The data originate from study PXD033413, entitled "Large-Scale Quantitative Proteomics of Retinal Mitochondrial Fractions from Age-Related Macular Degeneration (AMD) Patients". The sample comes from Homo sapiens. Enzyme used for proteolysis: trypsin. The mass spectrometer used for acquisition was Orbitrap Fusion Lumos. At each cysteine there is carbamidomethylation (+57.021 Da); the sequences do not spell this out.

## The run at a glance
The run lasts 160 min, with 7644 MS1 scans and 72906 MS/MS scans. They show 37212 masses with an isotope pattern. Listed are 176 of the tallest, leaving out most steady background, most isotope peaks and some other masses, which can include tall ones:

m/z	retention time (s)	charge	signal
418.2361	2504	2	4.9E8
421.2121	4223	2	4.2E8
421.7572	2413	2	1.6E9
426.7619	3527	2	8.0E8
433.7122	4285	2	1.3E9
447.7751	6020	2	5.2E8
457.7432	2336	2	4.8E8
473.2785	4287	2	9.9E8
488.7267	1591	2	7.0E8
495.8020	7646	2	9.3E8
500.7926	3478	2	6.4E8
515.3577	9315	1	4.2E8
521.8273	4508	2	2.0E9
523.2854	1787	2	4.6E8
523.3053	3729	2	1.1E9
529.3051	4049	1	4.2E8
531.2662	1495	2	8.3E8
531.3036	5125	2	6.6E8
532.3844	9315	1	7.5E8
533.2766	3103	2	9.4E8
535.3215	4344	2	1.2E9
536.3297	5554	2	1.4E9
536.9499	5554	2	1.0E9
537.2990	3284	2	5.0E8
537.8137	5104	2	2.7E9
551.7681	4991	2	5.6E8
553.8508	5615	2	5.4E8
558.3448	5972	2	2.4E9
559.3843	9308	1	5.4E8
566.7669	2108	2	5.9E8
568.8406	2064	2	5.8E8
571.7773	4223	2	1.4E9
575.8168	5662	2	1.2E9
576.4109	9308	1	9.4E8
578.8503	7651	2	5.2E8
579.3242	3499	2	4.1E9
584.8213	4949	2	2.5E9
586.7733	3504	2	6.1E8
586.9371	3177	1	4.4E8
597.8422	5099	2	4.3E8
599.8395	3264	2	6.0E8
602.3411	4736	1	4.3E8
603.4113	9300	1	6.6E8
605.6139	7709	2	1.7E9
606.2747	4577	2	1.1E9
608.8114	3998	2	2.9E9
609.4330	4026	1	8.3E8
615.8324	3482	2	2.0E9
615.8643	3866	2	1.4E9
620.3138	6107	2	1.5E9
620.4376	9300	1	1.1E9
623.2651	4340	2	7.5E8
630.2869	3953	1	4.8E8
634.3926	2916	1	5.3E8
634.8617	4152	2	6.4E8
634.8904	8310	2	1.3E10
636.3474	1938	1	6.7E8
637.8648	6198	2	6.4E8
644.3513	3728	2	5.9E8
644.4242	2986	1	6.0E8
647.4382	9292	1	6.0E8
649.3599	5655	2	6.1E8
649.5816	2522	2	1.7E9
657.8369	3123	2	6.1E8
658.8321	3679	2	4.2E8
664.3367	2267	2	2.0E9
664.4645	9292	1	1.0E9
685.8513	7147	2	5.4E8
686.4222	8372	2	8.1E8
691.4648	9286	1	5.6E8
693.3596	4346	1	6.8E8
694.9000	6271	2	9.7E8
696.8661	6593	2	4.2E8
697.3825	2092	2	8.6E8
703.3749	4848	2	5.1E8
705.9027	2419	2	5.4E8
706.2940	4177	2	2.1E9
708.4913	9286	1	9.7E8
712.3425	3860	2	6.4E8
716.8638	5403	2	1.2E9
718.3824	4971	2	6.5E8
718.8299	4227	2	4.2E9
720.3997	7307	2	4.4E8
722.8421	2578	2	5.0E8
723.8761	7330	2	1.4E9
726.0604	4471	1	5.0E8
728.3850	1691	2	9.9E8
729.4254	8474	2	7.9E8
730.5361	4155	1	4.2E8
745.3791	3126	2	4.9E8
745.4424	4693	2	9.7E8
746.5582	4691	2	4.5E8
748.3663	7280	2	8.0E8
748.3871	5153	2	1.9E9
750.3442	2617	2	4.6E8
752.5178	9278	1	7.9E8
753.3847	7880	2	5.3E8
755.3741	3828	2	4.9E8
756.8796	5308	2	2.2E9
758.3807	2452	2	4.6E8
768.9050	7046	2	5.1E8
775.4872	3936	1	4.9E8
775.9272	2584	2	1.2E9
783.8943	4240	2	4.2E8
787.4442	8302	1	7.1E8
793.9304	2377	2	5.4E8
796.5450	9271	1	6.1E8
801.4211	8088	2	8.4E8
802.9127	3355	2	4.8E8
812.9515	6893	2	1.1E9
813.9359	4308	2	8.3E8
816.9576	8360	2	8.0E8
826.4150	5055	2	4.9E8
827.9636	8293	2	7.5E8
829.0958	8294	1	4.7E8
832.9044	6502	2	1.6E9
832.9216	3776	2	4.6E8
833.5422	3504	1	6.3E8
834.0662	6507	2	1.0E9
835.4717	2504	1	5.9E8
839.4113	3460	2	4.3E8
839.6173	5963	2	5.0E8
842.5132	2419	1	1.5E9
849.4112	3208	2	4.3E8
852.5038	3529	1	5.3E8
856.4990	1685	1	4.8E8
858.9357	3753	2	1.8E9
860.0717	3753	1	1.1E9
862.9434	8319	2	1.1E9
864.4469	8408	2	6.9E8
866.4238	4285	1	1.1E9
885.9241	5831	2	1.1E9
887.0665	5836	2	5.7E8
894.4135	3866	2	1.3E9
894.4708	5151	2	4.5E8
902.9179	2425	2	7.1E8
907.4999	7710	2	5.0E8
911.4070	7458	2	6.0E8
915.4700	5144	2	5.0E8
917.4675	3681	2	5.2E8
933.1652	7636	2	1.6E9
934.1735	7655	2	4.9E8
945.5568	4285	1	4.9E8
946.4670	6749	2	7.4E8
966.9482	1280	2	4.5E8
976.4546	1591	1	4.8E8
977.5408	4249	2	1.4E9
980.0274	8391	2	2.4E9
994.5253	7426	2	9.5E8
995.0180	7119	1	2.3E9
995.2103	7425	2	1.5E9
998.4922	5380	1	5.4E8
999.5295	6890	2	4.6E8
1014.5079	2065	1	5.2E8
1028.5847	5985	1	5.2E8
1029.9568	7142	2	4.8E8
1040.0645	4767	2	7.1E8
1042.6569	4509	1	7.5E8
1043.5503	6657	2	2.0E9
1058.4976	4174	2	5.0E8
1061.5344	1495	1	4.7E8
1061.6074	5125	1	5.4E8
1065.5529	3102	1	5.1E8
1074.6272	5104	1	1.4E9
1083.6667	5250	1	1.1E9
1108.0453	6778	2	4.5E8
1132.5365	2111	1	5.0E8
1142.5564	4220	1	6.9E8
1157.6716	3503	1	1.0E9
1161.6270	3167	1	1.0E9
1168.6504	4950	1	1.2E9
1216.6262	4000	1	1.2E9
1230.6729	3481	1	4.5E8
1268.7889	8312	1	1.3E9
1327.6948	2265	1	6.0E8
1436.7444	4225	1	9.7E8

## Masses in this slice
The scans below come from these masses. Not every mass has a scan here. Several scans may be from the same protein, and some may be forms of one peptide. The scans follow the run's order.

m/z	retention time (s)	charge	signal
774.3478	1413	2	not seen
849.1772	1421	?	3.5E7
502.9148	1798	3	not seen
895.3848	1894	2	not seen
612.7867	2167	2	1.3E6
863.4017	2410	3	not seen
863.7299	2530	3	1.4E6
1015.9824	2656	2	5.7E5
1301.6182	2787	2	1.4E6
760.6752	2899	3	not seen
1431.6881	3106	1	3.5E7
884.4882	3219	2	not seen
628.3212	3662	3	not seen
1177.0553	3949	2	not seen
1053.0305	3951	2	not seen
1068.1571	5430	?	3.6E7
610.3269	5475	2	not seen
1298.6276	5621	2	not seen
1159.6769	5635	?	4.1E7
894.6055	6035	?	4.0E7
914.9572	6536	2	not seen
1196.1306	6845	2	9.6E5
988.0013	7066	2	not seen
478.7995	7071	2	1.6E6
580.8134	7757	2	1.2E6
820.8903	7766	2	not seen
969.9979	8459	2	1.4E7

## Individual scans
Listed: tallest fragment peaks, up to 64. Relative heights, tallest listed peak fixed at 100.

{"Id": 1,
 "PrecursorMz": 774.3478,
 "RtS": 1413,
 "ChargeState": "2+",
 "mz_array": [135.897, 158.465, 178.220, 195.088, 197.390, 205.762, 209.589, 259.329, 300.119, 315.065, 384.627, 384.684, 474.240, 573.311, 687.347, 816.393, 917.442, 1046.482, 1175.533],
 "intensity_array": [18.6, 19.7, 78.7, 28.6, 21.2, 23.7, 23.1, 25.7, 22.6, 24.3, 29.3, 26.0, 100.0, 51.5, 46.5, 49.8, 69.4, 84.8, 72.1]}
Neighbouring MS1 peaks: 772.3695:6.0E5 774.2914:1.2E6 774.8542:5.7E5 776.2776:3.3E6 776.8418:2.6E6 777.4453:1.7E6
Explained peaks:
* 474.24 = y5
* 573.31 = y6 +V
* 687.35 = y7 +N
* 816.39 = y8 +E
* 917.44 = y9 +T
* 1046.48 = y10 +E
* 1175.53 = y11 +E
Match: VSGEEETENVGGANR, probability 99%
Protein: BLOC-1-related complex subunit 6 (BORCS6, Q96GS4)

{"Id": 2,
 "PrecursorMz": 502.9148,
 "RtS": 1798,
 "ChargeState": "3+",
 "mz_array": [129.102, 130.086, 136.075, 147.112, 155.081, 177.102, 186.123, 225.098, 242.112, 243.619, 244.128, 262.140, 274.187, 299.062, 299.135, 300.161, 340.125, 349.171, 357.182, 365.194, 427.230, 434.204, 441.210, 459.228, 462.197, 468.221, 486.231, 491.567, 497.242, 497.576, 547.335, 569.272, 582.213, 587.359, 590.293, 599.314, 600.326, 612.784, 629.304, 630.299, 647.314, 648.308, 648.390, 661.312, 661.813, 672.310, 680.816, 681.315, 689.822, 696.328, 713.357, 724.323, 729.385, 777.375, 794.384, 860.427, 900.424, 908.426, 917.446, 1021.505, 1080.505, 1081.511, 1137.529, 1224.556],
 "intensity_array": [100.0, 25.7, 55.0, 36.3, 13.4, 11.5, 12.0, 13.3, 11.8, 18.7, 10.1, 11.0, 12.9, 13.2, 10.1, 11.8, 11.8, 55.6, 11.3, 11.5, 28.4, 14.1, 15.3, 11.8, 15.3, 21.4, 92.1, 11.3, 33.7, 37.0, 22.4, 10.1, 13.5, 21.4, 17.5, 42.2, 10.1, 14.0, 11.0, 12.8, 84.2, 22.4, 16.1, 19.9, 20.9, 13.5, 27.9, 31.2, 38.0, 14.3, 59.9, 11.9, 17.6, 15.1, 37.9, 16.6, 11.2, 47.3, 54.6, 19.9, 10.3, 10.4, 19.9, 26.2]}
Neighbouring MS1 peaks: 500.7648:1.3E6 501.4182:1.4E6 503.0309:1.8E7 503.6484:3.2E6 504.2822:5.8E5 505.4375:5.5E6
Explained peaks:
* 147.11 = y1 +K
* 262.14 = y2 +D
* 349.17 = y3 +S
* 486.23 = y4 +H
* 243.62 = y4++
* 599.31 = y5 +L
* 300.16 = y5++
* 713.36 = y6 +N
* 357.18 = y6++
* 860.43 = y7 +F
* 917.45 = y8 +G
* 459.23 = y8++
* 1080.51 = y9 +Y
* 1137.53 = y10 +G
* 569.27 = y10++
* 1224.56 = y11 +S
* 612.78 = y11++
* 661.31 = y12++ +P
* 441.21 = y12+++
* 689.82 = y13++ +G
* 186.12 = b2 +KG
* 427.23 = b5 +PSG
* 590.29 = b6 +Y
* 647.31 = b7 +G
* 794.38 = b8 +F
* 908.43 = b9 +N
* 1021.51 = b10 +L
* 680.82 = b13++ +HSD
* 129.10 = y1-H2O
* 130.09 = y1-NH3
* 244.13 = y2-H2O
* 468.22 = y4-H2O
* 696.33 = y6-NH3
* 900.42 = y8-NH3
* 681.32 = y13-NH3++
* 629.30 = b7-H2O
* 672.31 = b13-NH3++
* 497.24 = precursor-NH3+++
* 155.08 = int GP
* 225.10 = int HS
* 242.11 = int GPS
* 299.14 = int GPSG
* 340.13 = int HSD
* 365.19 = int NLH
* 462.20 = int PSGYG
* 136.08 = imm Y
* 497.58 = precursor-NH3+++ isotope
* 661.81 = y12++ isotope
* 1081.51 = y9 isotope
Match: KGPSGYGFNLHSDK, probability 99%
Protein: Na(+)/H(+) exchange regulatory cofactor NHE-RF1 (NHERF1, O14745)

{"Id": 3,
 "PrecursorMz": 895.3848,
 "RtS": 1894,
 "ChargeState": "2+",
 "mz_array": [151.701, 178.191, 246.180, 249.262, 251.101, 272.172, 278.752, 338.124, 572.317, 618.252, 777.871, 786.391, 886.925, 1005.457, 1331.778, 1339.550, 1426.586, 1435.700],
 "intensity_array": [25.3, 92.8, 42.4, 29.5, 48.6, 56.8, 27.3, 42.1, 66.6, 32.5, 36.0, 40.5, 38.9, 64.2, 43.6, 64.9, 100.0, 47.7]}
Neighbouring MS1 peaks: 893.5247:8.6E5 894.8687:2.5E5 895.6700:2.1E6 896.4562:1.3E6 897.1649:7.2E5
Explained peaks:
* 272.17 = y2 +PR
* 572.32 = y6
* 1005.46 = y11
* 1339.55 = y14 +SSC
* 1426.59 = y15 +S
* 251.10 = b2 +YS
* 618.25 = y13-NH3++
Match: YSISSSCSSSGDSGGVPR, probability 90%
Protein: Adenylate cyclase type 9 (ADCY9, O60503)

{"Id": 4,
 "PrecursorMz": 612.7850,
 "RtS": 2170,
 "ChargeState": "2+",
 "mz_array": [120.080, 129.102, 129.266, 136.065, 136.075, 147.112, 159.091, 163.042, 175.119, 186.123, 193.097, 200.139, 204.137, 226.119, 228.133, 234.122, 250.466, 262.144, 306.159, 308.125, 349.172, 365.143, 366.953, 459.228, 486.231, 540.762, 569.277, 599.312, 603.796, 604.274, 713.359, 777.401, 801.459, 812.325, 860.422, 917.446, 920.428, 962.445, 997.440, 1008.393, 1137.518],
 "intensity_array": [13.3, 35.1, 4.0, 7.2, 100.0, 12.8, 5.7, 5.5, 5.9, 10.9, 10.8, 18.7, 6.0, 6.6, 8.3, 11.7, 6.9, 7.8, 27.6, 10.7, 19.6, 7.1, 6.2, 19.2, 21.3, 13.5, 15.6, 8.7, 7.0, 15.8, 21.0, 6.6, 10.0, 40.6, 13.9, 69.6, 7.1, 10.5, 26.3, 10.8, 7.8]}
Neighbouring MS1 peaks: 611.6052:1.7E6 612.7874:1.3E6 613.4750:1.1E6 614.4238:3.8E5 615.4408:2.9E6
Against scan 2, this peptide measures about 282.17 Da lighter. Shared peaks include scan 2's y4, y5, y6, y7, y8, y8++, y10 and y10++. Shifted by that mass: scan 2's b6 to 308.13 (b3 here), b7 to 365.14 (b4 here).
Explained peaks:
* 147.11 = y1 +K
* 262.14 = y2 +D
* 349.17 = y3 +S
* 486.23 = y4 +H
* 599.31 = y5 +L
* 713.36 = y6 +N
* 860.42 = y7 +F
* 917.45 = y8 +G
* 459.23 = y8++
* 540.76 = y9++ +Y
* 1137.52 = y10 +G
* 569.28 = y10++
* 308.13 = b3 +SGY
* 365.14 = b4 +G
* 129.10 = y1-H2O
* 604.27 = precursor-NH3++
* 200.14 = int NL-CO
* 228.13 = int NL
* 120.08 = imm F
* 136.08 = imm Y
Match: SGYGFNLHSDK, probability 99%
Protein: Na(+)/H(+) exchange regulatory cofactor NHE-RF1 (NHERF1, O14745)

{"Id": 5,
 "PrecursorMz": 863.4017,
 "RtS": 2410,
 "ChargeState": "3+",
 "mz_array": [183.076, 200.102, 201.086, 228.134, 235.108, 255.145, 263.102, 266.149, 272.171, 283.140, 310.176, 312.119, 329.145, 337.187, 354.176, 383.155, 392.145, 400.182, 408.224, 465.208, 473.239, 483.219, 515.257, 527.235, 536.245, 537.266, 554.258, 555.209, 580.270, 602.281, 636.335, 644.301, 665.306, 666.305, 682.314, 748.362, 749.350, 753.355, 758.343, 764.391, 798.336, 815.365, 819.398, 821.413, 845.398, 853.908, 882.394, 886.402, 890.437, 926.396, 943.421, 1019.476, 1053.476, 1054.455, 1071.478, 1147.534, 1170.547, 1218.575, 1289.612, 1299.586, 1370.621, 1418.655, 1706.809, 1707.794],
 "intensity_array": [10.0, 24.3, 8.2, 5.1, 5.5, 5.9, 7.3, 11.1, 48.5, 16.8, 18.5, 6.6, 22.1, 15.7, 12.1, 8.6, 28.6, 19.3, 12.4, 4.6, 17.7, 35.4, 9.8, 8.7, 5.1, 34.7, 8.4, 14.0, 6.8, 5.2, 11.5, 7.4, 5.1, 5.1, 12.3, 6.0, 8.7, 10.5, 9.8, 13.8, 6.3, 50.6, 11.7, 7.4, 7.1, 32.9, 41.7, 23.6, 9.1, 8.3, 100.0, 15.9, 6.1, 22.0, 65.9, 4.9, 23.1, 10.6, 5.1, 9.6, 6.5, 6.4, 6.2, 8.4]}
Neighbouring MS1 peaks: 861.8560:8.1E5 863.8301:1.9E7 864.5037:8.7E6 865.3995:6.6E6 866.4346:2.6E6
Explained peaks:
* 272.17 = y2 +PR
* 515.26 = y4 +NE
* 644.30 = y5 +E
* 758.34 = y6 +N
* 815.37 = y7 +G
* 886.40 = y8 +A
* 943.42 = y9 +G
* 1071.48 = y10 +Q
* 536.25 = y10++
* 1170.55 = y11 +V
* 1299.59 = y12 +E
* 1370.62 = y13 +A
* 1706.81 = y17
* 853.91 = y17++
* 200.10 = b2 +AQ
* 329.15 = b3 +E
* 400.18 = b4 +A
* 554.26 = b6 +PG
* 682.31 = b7 +Q
* 753.36 = b8 +A
* 882.39 = b9 +E
* 1147.53 = b12 +PPA
* 1218.58 = b13 +A
* 1289.61 = b14 +A
* 1418.66 = b15 +E
* 255.15 = y2-NH3
* 798.34 = y7-NH3
* 926.40 = y9-NH3
* 1053.48 = y10-H2O
* 1054.46 = y10-NH3
* 527.24 = y10-H2O++
* 845.40 = y17-NH3++
* 183.08 = b2-NH3
* 312.12 = b3-NH3
* 383.16 = b4-NH3
* 201.09 = int EA
* 228.13 = int VQ
* 266.15 = int PPA
* 283.14 = int PGQ
* 337.19 = int PPAA
* 354.18 = int APGQ
* 408.22 = int PPAAA
* 483.22 = int PGQAE
* 537.27 = int PPAAAE
* 580.27 = int PGQAEP
Match: AQEAPGQAEPPAAAEVQGAGNENEPR, probability 99%
Protein: Na(+)/H(+) exchange regulatory cofactor NHE-RF1 (NHERF1, O14745)

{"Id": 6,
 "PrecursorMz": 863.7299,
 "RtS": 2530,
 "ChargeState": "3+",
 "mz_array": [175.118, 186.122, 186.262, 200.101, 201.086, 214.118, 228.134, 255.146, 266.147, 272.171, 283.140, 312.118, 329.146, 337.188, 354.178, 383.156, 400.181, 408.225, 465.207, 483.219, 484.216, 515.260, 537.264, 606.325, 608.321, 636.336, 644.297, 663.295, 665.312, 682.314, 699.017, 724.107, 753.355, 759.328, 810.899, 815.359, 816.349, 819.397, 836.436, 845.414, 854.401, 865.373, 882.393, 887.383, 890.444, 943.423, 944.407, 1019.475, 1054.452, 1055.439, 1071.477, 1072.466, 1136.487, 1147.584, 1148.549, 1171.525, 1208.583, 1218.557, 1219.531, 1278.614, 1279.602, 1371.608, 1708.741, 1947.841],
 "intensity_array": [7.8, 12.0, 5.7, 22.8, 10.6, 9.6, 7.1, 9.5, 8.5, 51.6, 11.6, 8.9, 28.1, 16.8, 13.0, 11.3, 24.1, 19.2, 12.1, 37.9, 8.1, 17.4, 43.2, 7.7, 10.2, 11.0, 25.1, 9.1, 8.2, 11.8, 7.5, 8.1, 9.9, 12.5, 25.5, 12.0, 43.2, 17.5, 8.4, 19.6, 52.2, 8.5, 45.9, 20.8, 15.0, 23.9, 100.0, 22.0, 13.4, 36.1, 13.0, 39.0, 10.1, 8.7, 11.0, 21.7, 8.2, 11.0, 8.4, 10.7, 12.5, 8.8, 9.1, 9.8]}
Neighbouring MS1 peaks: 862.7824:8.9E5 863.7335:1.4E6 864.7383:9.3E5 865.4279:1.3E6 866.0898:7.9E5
Against scan 5, this peptide measures about 0.98 Da heavier. The peaks in common include scan 5's b4, b7, b8, b9, b13, y2, y4 and y5. Moved by the same mass: that scan's y6 to 759.33, y7 to 816.35, y8 to 887.38, y9 to 944.41, y10 to 1072.47.
Explained peaks:
* 175.12 = y1 +R
* 272.17 = y2 +P
* 515.26 = y4 +NE
* 644.30 = y5 +E
* 759.33 = y6 +N(+0.98)
* 816.35 = y7 +G
* 887.38 = y8 +A
* 944.41 = y9 +G
* 1072.47 = y10 +Q
* 1171.53 = y11 +V
* 1371.61 = y13 +AE
* 854.40 = y17++
* 200.10 = b2 +AQ
* 329.15 = b3 +E
* 400.18 = b4 +A
* 682.31 = b7 +PGQ
* 753.36 = b8 +A
* 882.39 = b9 +E
* 1218.56 = b13
* 255.15 = y2-NH3
* 1054.45 = y10-H2O
* 1055.44 = y10-NH3
* 312.12 = b3-NH3
* 383.16 = b4-NH3
* 865.37 = b9-NH3
* 201.09 = int EA
* 214.12 = int AAA
* 228.13 = int VQ
* 266.15 = int PPA
* 283.14 = int PGQ
* 337.19 = int PPAA
* 354.18 = int APGQ
* 408.23 = int PPAAA
* 483.22 = int PGQAE
* 537.26 = int PPAAAE
Match: AQEAPGQAEPPAAAEVQGAGN(+0.98)ENEPR, probability 99%
Protein: Na(+)/H(+) exchange regulatory cofactor NHE-RF1 (NHERF1, O14745)

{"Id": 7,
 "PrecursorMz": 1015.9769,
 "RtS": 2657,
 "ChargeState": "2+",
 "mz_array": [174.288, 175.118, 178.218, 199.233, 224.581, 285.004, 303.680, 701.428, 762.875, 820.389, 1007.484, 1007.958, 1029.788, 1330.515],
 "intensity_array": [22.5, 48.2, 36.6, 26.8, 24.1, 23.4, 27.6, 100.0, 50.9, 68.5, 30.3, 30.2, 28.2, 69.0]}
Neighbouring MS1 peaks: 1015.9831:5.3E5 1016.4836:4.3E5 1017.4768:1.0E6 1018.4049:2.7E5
Explained peaks:
* 175.12 = y1 +R
* 701.43 = y6
* 762.88 = y12++
* 820.39 = y13++ +D
* 1330.52 = b10
Match: YLDDRYEMEDGKVIER, probability 90%
Protein: Adenylate cyclase type 9 (ADCY9, O60503)

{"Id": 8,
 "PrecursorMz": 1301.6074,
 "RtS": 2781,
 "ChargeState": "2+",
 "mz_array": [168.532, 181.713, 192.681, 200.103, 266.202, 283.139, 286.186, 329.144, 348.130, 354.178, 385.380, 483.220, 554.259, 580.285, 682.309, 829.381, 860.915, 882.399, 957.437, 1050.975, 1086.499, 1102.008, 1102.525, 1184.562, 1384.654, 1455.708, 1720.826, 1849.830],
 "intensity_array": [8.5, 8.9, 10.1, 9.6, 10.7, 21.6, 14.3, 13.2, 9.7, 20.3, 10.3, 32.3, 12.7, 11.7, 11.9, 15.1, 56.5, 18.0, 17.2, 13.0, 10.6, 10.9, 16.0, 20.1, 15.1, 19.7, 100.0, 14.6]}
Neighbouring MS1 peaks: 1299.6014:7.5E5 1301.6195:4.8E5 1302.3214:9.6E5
Explained peaks:
* 286.19 = y2 +PR(+14.02)
* 829.38 = y7
* 957.44 = y9 +GA
* 1184.56 = y11 +VQ
* 1384.65 = y13 +AE
* 1455.71 = y14 +A
* 1720.83 = y17 +PPA
* 860.92 = y17++
* 1102.01 = y22++
* 200.10 = b2 +AQ
* 329.14 = b3 +E
* 554.26 = b6 +APG
* 682.31 = b7 +Q
* 882.40 = b9 +AE
* 283.14 = int PGQ
* 354.18 = int APGQ
* 483.22 = int PGQAE
Match: AQEAPGQAEPPAAAEVQGAGNENEPR(+14.02), probability 35%
Protein: Na(+)/H(+) exchange regulatory cofactor NHE-RF1 (NHERF1, O14745), if the peptide is right

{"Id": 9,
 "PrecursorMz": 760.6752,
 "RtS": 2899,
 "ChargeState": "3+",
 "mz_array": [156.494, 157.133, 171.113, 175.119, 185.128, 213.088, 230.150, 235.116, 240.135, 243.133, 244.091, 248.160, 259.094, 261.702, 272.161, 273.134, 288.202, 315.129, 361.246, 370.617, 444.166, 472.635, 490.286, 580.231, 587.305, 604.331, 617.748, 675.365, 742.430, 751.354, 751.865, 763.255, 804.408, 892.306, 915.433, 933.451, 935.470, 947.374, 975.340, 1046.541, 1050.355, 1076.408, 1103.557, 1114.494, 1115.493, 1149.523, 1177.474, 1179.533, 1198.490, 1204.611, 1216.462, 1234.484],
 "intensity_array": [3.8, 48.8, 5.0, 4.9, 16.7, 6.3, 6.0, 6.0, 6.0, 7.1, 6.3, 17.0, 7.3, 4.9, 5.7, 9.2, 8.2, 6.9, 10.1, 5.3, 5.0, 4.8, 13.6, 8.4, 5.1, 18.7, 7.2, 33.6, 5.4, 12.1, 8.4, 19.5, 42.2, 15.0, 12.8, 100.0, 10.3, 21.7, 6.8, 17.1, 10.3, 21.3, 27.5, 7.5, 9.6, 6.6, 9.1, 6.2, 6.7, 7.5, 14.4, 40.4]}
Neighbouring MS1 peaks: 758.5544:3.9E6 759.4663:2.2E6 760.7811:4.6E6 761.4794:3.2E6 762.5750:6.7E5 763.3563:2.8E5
Explained peaks:
* 248.16 = y2 +TK
* 361.25 = y3 +L
* 490.29 = y4 +E
* 604.33 = y5 +N
* 675.37 = y6 +A
* 804.41 = y7 +E
* 933.45 = y8 +E
* 1046.54 = y9 +I
* 1103.56 = y10 +G
* 1204.61 = y11 +T
* 185.13 = b2 +AI
* 947.37 = b8
* 1076.41 = b9 +E
* 1177.47 = b10 +T
* 1234.48 = b11 +G
* 617.75 = b11++
* 230.15 = y2-H2O
* 587.31 = y5-NH3
* 915.43 = y8-H2O
* 580.23 = b10-H2O++
* 1216.46 = b11-H2O
* 157.13 = a2
* 171.11 = int GI
* 243.13 = int IE
* 244.09 = int NE
* 259.09 = int EE
* 272.16 = int TGI
* 315.13 = int EAN
Match: AIEKDDCDETGIEEANELTK, probability 99%
Protein: Adenylate cyclase type 9 (ADCY9, O60503)

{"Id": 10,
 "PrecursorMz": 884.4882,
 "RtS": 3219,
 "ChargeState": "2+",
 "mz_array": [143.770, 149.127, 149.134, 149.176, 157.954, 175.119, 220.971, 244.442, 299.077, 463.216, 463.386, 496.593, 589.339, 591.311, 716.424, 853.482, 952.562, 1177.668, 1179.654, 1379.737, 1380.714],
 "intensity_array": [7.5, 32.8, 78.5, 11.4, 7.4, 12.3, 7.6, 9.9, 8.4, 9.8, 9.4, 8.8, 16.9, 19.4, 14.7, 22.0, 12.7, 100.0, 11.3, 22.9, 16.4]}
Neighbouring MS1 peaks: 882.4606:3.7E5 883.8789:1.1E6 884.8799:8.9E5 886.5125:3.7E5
Explained peaks:
* 175.12 = y1 +R
* 716.42 = y6
* 853.48 = y7 +H
* 952.56 = y8 +V
* 1177.67 = y10 +PQ
* 589.34 = y10++
* 1379.74 = y12 +SD
* 591.31 = b5
* 463.22 = int FLSD
Match: KFLSDPQVHTVLVER, probability 90%
Protein: Cytoplasmic dynein 1 heavy chain 1 (DYNC1H1, Q14204)

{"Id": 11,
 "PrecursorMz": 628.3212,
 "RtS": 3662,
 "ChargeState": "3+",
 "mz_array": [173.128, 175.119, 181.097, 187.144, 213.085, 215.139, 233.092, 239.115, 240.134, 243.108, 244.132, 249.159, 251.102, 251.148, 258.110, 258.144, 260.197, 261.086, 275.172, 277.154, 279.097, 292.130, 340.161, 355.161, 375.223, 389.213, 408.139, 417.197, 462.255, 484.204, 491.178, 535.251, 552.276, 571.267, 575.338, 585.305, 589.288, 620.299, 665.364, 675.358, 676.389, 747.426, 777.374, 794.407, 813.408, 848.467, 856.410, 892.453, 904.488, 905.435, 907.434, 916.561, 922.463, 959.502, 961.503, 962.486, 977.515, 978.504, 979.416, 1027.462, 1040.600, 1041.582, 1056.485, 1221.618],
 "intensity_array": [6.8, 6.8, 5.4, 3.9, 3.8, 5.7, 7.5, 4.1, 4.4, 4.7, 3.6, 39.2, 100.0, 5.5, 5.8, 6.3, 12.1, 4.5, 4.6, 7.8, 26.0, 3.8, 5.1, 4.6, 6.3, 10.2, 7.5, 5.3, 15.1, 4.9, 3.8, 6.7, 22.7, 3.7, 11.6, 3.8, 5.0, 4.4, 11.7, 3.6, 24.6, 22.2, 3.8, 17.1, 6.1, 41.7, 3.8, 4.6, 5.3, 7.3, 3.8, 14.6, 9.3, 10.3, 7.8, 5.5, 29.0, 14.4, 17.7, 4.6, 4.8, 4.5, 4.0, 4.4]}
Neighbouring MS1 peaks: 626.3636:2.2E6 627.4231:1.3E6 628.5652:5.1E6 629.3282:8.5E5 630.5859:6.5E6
Explained peaks:
* 275.17 = y2 +QK
* 389.21 = y3 +N
* 552.28 = y4 +Y
* 665.36 = y5 +I
* 794.41 = y6 +E
* 922.46 = y7 +Q
* 1221.62 = y10 +DAL
* 675.36 = y11++ +K
* 277.15 = b2 +LY
* 777.37 = b6
* 961.50 = b8 +AL
* 258.14 = y2-NH3
* 535.25 = y4-NH3
* 905.44 = y7-NH3
* 249.16 = a2
Match: LYQEKDALQEIYNQK, probability 99%
Protein: 1-acyl-sn-glycerol-3-phosphate acyltransferase gamma (AGPAT3, Q9NRZ7)
Another precursor seems to contribute: DYETATLSDIK (2+), giving y2 260.20, b2 279.10, y3 375.22, b3 408.14, y4 462.26, y5 575.34, y6 676.39, y7 747.43, y9 977.52

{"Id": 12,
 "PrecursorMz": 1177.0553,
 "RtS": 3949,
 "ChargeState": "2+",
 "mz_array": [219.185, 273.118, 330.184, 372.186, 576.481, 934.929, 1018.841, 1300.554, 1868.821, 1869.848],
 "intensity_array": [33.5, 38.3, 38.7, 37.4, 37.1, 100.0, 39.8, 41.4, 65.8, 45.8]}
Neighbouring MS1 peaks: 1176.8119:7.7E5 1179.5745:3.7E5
Explained peaks:
* 1300.55 = y12
* 1868.82 = y17
* 934.93 = y17++
* 273.12 = b3 +NSA
* 372.19 = b4 +V
Match: NSAVLPPTCLGEEPENTPANSR, probability 60%
Protein: Protein phosphatase 1H (PPM1H, Q9ULR3), if the peptide is right

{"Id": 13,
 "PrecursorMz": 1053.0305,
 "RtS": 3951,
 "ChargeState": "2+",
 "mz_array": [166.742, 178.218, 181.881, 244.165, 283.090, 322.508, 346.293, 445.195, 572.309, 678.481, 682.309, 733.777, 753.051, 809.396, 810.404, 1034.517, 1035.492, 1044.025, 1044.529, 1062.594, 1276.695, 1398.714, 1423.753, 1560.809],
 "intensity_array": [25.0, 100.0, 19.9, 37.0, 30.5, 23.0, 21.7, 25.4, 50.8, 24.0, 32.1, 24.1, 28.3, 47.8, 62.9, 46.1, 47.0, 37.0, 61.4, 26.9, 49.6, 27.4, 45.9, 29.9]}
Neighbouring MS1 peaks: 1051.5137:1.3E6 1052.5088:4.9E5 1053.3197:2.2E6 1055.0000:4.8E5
Explained peaks:
* 1062.59 = y9
* 1276.70 = y11 +VD
* 1423.75 = y12 +F
* 1560.81 = y13 +H
* 682.31 = b6
* 1044.03 = precursor-H2O++
* 1044.53 = precursor-NH3++
* 445.20 = int EDSL
Match: EKTDAHFVDVIKEDSLMK, probability 60%
Protein: Adenylate cyclase type 9 (ADCY9, O60503), if the peptide is right

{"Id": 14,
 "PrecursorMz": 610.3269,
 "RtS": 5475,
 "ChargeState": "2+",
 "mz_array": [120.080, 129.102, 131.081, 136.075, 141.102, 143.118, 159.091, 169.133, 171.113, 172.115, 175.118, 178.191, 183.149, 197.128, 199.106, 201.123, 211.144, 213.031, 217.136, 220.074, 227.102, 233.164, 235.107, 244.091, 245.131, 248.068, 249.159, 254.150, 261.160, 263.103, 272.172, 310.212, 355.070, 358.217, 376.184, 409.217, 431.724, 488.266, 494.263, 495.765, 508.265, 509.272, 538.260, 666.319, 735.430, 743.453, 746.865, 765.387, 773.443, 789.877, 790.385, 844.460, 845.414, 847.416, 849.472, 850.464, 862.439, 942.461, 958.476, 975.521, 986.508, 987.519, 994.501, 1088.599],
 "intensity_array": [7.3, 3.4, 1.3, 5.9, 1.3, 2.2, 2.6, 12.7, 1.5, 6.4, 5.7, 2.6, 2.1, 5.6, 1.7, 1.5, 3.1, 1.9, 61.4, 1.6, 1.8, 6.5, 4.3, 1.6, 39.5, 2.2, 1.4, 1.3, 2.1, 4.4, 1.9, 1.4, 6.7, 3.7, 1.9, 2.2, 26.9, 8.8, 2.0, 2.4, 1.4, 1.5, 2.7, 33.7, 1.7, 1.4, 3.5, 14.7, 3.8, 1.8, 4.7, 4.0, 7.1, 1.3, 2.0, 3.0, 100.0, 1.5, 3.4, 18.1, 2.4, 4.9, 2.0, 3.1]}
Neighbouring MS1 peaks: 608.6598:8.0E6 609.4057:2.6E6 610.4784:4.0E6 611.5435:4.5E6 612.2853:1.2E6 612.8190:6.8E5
Explained peaks:
* 175.12 = y1 +R
* 409.22 = y3 +SF
* 538.26 = y4 +E
* 666.32 = y6 +GA
* 765.39 = y7 +V
* 862.44 = y8 +P
* 431.72 = y8++
* 975.52 = y9 +L
* 488.27 = y9++
* 1088.60 = y10 +I
* 245.13 = b2 +MI
* 358.22 = b3 +L
* 845.41 = y8-NH3
* 217.14 = a2
* 169.13 = int PV-CO
* 183.15 = int LP-CO
* 197.13 = int PV
* 211.14 = int LP
* 235.11 = int SF
* 254.15 = int PVG
* 310.21 = int LPV
* 120.08 = imm F
Match: MILPVGAESFR, probability 99%
Protein: Gamma-enolase (ENO2, P09104)

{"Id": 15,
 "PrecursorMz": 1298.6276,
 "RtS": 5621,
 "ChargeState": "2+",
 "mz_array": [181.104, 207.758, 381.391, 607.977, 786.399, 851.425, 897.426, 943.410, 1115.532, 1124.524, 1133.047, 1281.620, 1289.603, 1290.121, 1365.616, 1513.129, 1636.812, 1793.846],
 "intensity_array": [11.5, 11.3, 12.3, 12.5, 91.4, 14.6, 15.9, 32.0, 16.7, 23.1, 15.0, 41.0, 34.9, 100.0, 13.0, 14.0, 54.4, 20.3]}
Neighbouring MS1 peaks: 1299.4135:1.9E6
Explained peaks: no assignments
Match: none found

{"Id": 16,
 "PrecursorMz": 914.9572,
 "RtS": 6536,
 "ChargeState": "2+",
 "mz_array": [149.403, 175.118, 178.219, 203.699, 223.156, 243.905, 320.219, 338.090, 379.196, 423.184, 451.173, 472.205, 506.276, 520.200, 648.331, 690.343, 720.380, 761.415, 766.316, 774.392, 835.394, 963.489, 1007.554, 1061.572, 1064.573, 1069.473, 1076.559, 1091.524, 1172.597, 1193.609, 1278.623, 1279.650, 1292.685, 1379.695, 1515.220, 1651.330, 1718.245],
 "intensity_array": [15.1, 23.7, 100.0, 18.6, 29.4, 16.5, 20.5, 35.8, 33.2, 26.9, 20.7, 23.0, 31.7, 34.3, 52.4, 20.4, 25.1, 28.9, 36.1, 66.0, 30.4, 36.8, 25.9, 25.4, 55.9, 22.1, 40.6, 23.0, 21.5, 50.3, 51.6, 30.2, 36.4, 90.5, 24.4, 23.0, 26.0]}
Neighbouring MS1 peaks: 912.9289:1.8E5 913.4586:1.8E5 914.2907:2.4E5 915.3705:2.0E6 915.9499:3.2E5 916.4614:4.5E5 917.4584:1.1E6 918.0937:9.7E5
Explained peaks:
* 175.12 = y1 +R
* 506.28 = y4 +SLM
* 720.38 = y6 +VD
* 835.39 = y7 +D
* 963.49 = y8 +K
* 1076.56 = y9 +I
* 1278.62 = y11 +SD
* 1379.70 = y12 +T
* 690.34 = y12++
* 774.39 = y14++ +PA
* 379.20 = b4
* 1091.52 = b11-H2O
* 472.21 = int PATSD
Match: (-17.03)-QGLPATSDIKDVDSLMR, probability 99%
Protein: Phospholipid-transporting ATPase IA (ATP8A1, Q9Y2Q0)

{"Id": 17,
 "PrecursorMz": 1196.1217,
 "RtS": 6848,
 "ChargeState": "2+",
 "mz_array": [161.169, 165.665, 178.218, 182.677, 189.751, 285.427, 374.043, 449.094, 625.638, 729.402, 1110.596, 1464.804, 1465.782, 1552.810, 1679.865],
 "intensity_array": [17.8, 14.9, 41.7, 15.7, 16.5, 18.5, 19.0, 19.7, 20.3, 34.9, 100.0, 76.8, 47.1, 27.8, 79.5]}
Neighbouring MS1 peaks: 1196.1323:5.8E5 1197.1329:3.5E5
Explained peaks:
* 729.40 = y6
* 1110.60 = y10
* 1464.80 = y14
* 1679.87 = y17 +GAS
Match: GGVGEAAAVGASPASVPGLNPTLGWR, probability 60%
Protein: Suppressor of tumorigenicity 7 protein-like (ST7L, Q8TDW4), if the peptide is right

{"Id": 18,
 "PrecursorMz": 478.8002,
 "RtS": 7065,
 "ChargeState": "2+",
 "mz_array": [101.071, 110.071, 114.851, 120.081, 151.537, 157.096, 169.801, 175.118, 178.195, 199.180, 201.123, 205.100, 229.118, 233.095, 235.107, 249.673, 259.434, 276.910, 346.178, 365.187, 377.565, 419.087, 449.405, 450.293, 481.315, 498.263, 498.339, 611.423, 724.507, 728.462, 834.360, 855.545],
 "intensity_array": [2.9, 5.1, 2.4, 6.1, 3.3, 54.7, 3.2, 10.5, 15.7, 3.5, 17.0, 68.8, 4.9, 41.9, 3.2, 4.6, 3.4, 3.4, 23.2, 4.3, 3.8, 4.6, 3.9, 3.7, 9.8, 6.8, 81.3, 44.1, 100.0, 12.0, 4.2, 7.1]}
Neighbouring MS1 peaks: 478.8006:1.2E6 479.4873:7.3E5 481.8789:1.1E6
Explained peaks:
* 175.12 = y1 +R
* 498.34 = y4 +PLL
* 249.67 = y4++
* 611.42 = y5 +L
* 724.51 = y6 +L
* 855.55 = y7 +M
* 233.10 = b2 +TM
* 346.18 = b3 +L
* 481.32 = y4-NH3
* 205.10 = a2
Match: TMLLPLLR, probability 99%
Protein: CDP-diacylglycerol--glycerol-3-phosphate 3-phosphatidyltransferase, mitochondrial (PGS1, Q32NB8)

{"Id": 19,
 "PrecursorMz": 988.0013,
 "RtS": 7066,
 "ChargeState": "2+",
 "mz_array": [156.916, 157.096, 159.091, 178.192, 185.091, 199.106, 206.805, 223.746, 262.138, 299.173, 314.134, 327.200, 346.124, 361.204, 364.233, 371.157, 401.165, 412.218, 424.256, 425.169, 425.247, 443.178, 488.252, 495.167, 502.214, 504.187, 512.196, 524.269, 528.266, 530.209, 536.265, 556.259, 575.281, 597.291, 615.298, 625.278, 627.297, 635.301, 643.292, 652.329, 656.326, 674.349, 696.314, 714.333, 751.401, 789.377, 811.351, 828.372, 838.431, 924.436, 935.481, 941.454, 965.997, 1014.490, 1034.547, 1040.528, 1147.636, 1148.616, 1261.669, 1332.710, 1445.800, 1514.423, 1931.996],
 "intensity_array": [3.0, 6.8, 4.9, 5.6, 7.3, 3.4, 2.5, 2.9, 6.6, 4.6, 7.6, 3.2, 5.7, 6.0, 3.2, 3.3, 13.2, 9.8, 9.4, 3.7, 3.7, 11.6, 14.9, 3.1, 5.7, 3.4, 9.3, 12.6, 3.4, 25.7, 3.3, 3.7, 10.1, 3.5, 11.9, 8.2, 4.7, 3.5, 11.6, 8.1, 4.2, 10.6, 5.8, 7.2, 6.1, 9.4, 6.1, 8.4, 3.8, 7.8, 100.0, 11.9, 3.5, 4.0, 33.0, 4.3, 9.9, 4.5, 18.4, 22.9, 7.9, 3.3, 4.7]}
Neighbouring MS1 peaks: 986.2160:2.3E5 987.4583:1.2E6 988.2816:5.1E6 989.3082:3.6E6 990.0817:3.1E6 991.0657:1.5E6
Explained peaks:
* 262.14 = y2 +DK
* 361.20 = y3 +V
* 524.27 = y4 +Y
* 652.33 = y5 +Q
* 751.40 = y6 +V
* 838.43 = y7 +S
* 935.48 = y8 +P
* 1034.55 = y9 +V
* 1147.64 = y10 +L
* 1261.67 = y11 +N
* 1332.71 = y12 +A
* 1445.80 = y13 +I
* 185.09 = b2 +SP
* 401.17 = b4 +TD
* 530.21 = b5 +E
* 643.29 = b6 +I
* 714.33 = b7 +A
* 828.37 = b8 +N
* 941.45 = b9 +L
* 1040.53 = b10 +V
* 635.30 = y5-NH3
* 512.20 = b5-H2O
* 625.28 = b6-H2O
* 696.31 = b7-H2O
* 811.35 = b8-NH3
* 924.44 = b9-NH3
* 157.10 = a2
* 502.21 = a5
* 615.30 = a6
* 199.11 = int PT
* 299.17 = int IAN
* 314.13 = int PTD
* 327.20 = int NLV
* 346.12 = int TDE
* 412.22 = int PSVQ
* 424.26 = int NLVP
* 443.18 = int PTDE
* 556.26 = int PTDEI
* 575.28 = int PSVQY
* 627.30 = int PTDEIA
* 674.35 = int PSVQYV
Match: SPTDEIANLVPSVQYVDK, probability 99%
Protein: Adenylate cyclase type 9 (ADCY9, O60503)

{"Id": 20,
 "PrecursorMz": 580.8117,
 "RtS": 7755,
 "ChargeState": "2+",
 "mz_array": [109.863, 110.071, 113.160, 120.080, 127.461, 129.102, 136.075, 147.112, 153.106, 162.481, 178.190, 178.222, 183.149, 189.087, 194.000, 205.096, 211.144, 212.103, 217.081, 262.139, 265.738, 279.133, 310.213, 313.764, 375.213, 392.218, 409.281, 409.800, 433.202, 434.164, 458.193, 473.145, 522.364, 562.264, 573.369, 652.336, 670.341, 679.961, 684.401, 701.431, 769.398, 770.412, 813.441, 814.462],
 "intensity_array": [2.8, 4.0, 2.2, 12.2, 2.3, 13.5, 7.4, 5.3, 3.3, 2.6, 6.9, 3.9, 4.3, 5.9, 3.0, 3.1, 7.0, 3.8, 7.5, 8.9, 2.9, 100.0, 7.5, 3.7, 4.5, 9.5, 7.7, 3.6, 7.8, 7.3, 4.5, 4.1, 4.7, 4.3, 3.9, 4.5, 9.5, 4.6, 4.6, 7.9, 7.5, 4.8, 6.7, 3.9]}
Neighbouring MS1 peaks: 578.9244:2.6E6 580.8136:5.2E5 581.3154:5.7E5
Explained peaks:
* 279.13 = y2 +PY
* 392.22 = y3 +L
* 217.08 = b2 +SE
* 458.19 = b5 +GSP
* 670.34 = b7 +LV
* 769.40 = b8 +V
* 652.34 = b7-H2O
* 189.09 = a2
* 183.15 = int PL-CO
* 211.14 = int PL
* 310.21 = int PLV
* 409.28 = int PLVV
* 522.36 = int PLVVL
* 136.08 = imm Y
Match: SEGSPLVVLPY, probability 98%
Protein: Hepatocyte growth factor receptor (MET, P08581)

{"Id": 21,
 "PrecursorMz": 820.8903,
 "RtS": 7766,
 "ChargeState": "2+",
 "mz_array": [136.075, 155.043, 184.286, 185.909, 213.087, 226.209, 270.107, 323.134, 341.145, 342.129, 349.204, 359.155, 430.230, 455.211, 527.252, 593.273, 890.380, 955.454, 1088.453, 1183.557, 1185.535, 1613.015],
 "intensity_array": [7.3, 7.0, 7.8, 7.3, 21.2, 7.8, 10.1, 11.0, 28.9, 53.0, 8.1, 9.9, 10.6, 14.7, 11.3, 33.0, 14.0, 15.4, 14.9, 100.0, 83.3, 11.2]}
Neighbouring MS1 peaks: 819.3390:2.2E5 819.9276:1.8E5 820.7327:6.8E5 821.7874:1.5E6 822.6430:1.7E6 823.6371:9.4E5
Explained peaks:
* 955.45 = y7
* 1183.56 = y9 +PM
* 359.16 = b4
* 270.11 = b3-H2O
* 341.15 = b4-H2O
Match: EASAVPMAEFQWFK, probability 60%
Protein: Opioid-binding protein/cell adhesion molecule (OPCML, Q14982), if the peptide is right

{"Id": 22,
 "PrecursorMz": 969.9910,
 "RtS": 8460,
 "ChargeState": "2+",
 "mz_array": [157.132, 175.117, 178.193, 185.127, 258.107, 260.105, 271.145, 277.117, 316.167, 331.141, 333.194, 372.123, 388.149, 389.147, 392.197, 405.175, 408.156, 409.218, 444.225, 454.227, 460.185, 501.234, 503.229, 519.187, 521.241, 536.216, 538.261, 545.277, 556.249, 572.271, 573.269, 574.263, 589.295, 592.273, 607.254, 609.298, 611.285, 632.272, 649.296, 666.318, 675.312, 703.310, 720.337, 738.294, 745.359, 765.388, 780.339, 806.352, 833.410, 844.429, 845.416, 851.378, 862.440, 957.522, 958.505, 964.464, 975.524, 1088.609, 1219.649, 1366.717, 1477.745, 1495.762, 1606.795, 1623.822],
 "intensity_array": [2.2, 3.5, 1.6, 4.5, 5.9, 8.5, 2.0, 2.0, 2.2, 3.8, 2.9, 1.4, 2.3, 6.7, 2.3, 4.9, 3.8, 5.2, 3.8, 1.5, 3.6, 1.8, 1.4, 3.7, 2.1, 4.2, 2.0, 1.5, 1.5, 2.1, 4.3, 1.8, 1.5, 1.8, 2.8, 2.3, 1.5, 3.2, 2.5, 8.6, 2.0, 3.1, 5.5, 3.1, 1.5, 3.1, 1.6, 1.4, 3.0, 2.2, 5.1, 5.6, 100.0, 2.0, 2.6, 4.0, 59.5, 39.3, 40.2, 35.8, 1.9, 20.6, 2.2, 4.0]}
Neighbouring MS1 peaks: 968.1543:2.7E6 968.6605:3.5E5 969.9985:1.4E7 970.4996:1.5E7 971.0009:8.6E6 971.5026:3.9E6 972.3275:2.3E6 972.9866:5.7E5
Compared with scan 14, the neutral mass is about 719.33 Da heavier. Shared peaks include scan 14's y1, y3, y4, y6, y7, y8, y9 and y10. Moved by the same mass: that scan's b2 to 964.46 (b8 here).
Explained peaks:
* 175.12 = y1 +R
* 409.22 = y3 +SF
* 538.26 = y4 +E
* 609.30 = y5 +A
* 666.32 = y6 +G
* 765.39 = y7 +V
* 862.44 = y8 +P
* 975.52 = y9 +L
* 1088.61 = y10 +I
* 1219.65 = y11 +M
* 1366.72 = y12 +F
* 1495.76 = y13 +E
* 1623.82 = y14 +Q
* 185.13 = b2 +LA
* 316.17 = b3 +M
* 444.23 = b4 +Q
* 573.27 = b5 +E
* 720.34 = b6 +F
* 851.38 = b7 +M
* 964.46 = b8 +I
* 592.27 = y5-NH3
* 649.30 = y6-NH3
* 844.43 = y8-H2O
* 845.42 = y8-NH3
* 957.52 = y9-H2O
* 958.51 = y9-NH3
* 1477.75 = y13-H2O
* 1606.80 = y14-NH3
* 556.25 = b5-NH3
* 703.31 = b6-NH3
* 157.13 = a2
* 545.28 = a5
* 258.11 = int QE
* 260.11 = int MQ
* 277.12 = int EF
* 331.14 = int AMQ
* 389.15 = int MQE
* 392.20 = int FMI
* 405.18 = int QEF
* 408.16 = int EFM
* 454.23 = int PVGAE
* 460.19 = int AMQE
* 521.24 = int EFMI
* 536.22 = int MQEF
Match: LAMQEFMILPVGAESFR, probability 99%
Protein: Gamma-enolase (ENO2, P09104)

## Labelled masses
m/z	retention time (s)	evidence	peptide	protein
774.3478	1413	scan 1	VSGEEETENVGGANR	BORCS6
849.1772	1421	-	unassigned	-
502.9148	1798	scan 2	KGPSGYGFNLHSDK	NHERF1
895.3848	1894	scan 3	YSISSSCSSSGDSGGVPR	ADCY9
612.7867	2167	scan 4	SGYGFNLHSDK	NHERF1
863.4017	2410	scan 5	AQEAPGQAEPPAAAEVQGAGNENEPR	NHERF1
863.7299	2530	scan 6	AQEAPGQAEPPAAAEVQGAGN(+0.98)ENEPR	NHERF1
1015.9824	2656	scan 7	YLDDRYEMEDGKVIER	ADCY9
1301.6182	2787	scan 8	AQEAPGQAEPPAAAEVQGAGNENEPR(+14.02) (only a guess)	NHERF1, if the peptide is right
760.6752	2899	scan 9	AIEKDDCDETGIEEANELTK	ADCY9
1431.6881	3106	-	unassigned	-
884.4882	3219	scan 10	KFLSDPQVHTVLVER	DYNC1H1
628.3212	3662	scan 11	LYQEKDALQEIYNQK	AGPAT3
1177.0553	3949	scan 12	NSAVLPPTCLGEEPENTPANSR (uncertain)	PPM1H, if the peptide is right
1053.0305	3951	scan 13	EKTDAHFVDVIKEDSLMK (uncertain)	ADCY9, if the peptide is right
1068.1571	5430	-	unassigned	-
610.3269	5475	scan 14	MILPVGAESFR	ENO2
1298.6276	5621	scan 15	unassigned	-
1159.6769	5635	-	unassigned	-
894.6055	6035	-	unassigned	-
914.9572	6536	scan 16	(-17.03)-QGLPATSDIKDVDSLMR	ATP8A1
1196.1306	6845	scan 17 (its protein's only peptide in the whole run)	GGVGEAAAVGASPASVPGLNPTLGWR (uncertain)	ST7L, if the peptide is right (rests on one peptide)
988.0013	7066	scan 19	SPTDEIANLVPSVQYVDK	ADCY9
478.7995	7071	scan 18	TMLLPLLR	PGS1
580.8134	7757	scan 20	SEGSPLVVLPY	MET
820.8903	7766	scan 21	EASAVPMAEFQWFK (uncertain)	OPCML, if the peptide is right
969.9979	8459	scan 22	LAMQEFMILPVGAESFR	ENO2

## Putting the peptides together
- Scans 2, 4, 5 and 6: 3 peptides of Na(+)/H(+) exchange regulatory cofactor NHE-RF1 (NHERF1, O14745). These scans cover residues 113-138 and 159-172 of its 358 residues. Scan 8 may belong here too.
- Scans 3, 7, 9 and 19: 4 peptides of Adenylate cyclase type 9 (ADCY9, O60503). These scans cover residues 48-65, 538-553, 1273-1290 and 1327-1346 of its 1353 residues. Scan 13 may belong here too.
- Scans 14 and 22: 2 peptides of Gamma-enolase (ENO2, P09104). These scans cover residues 163-179 of its 434 residues.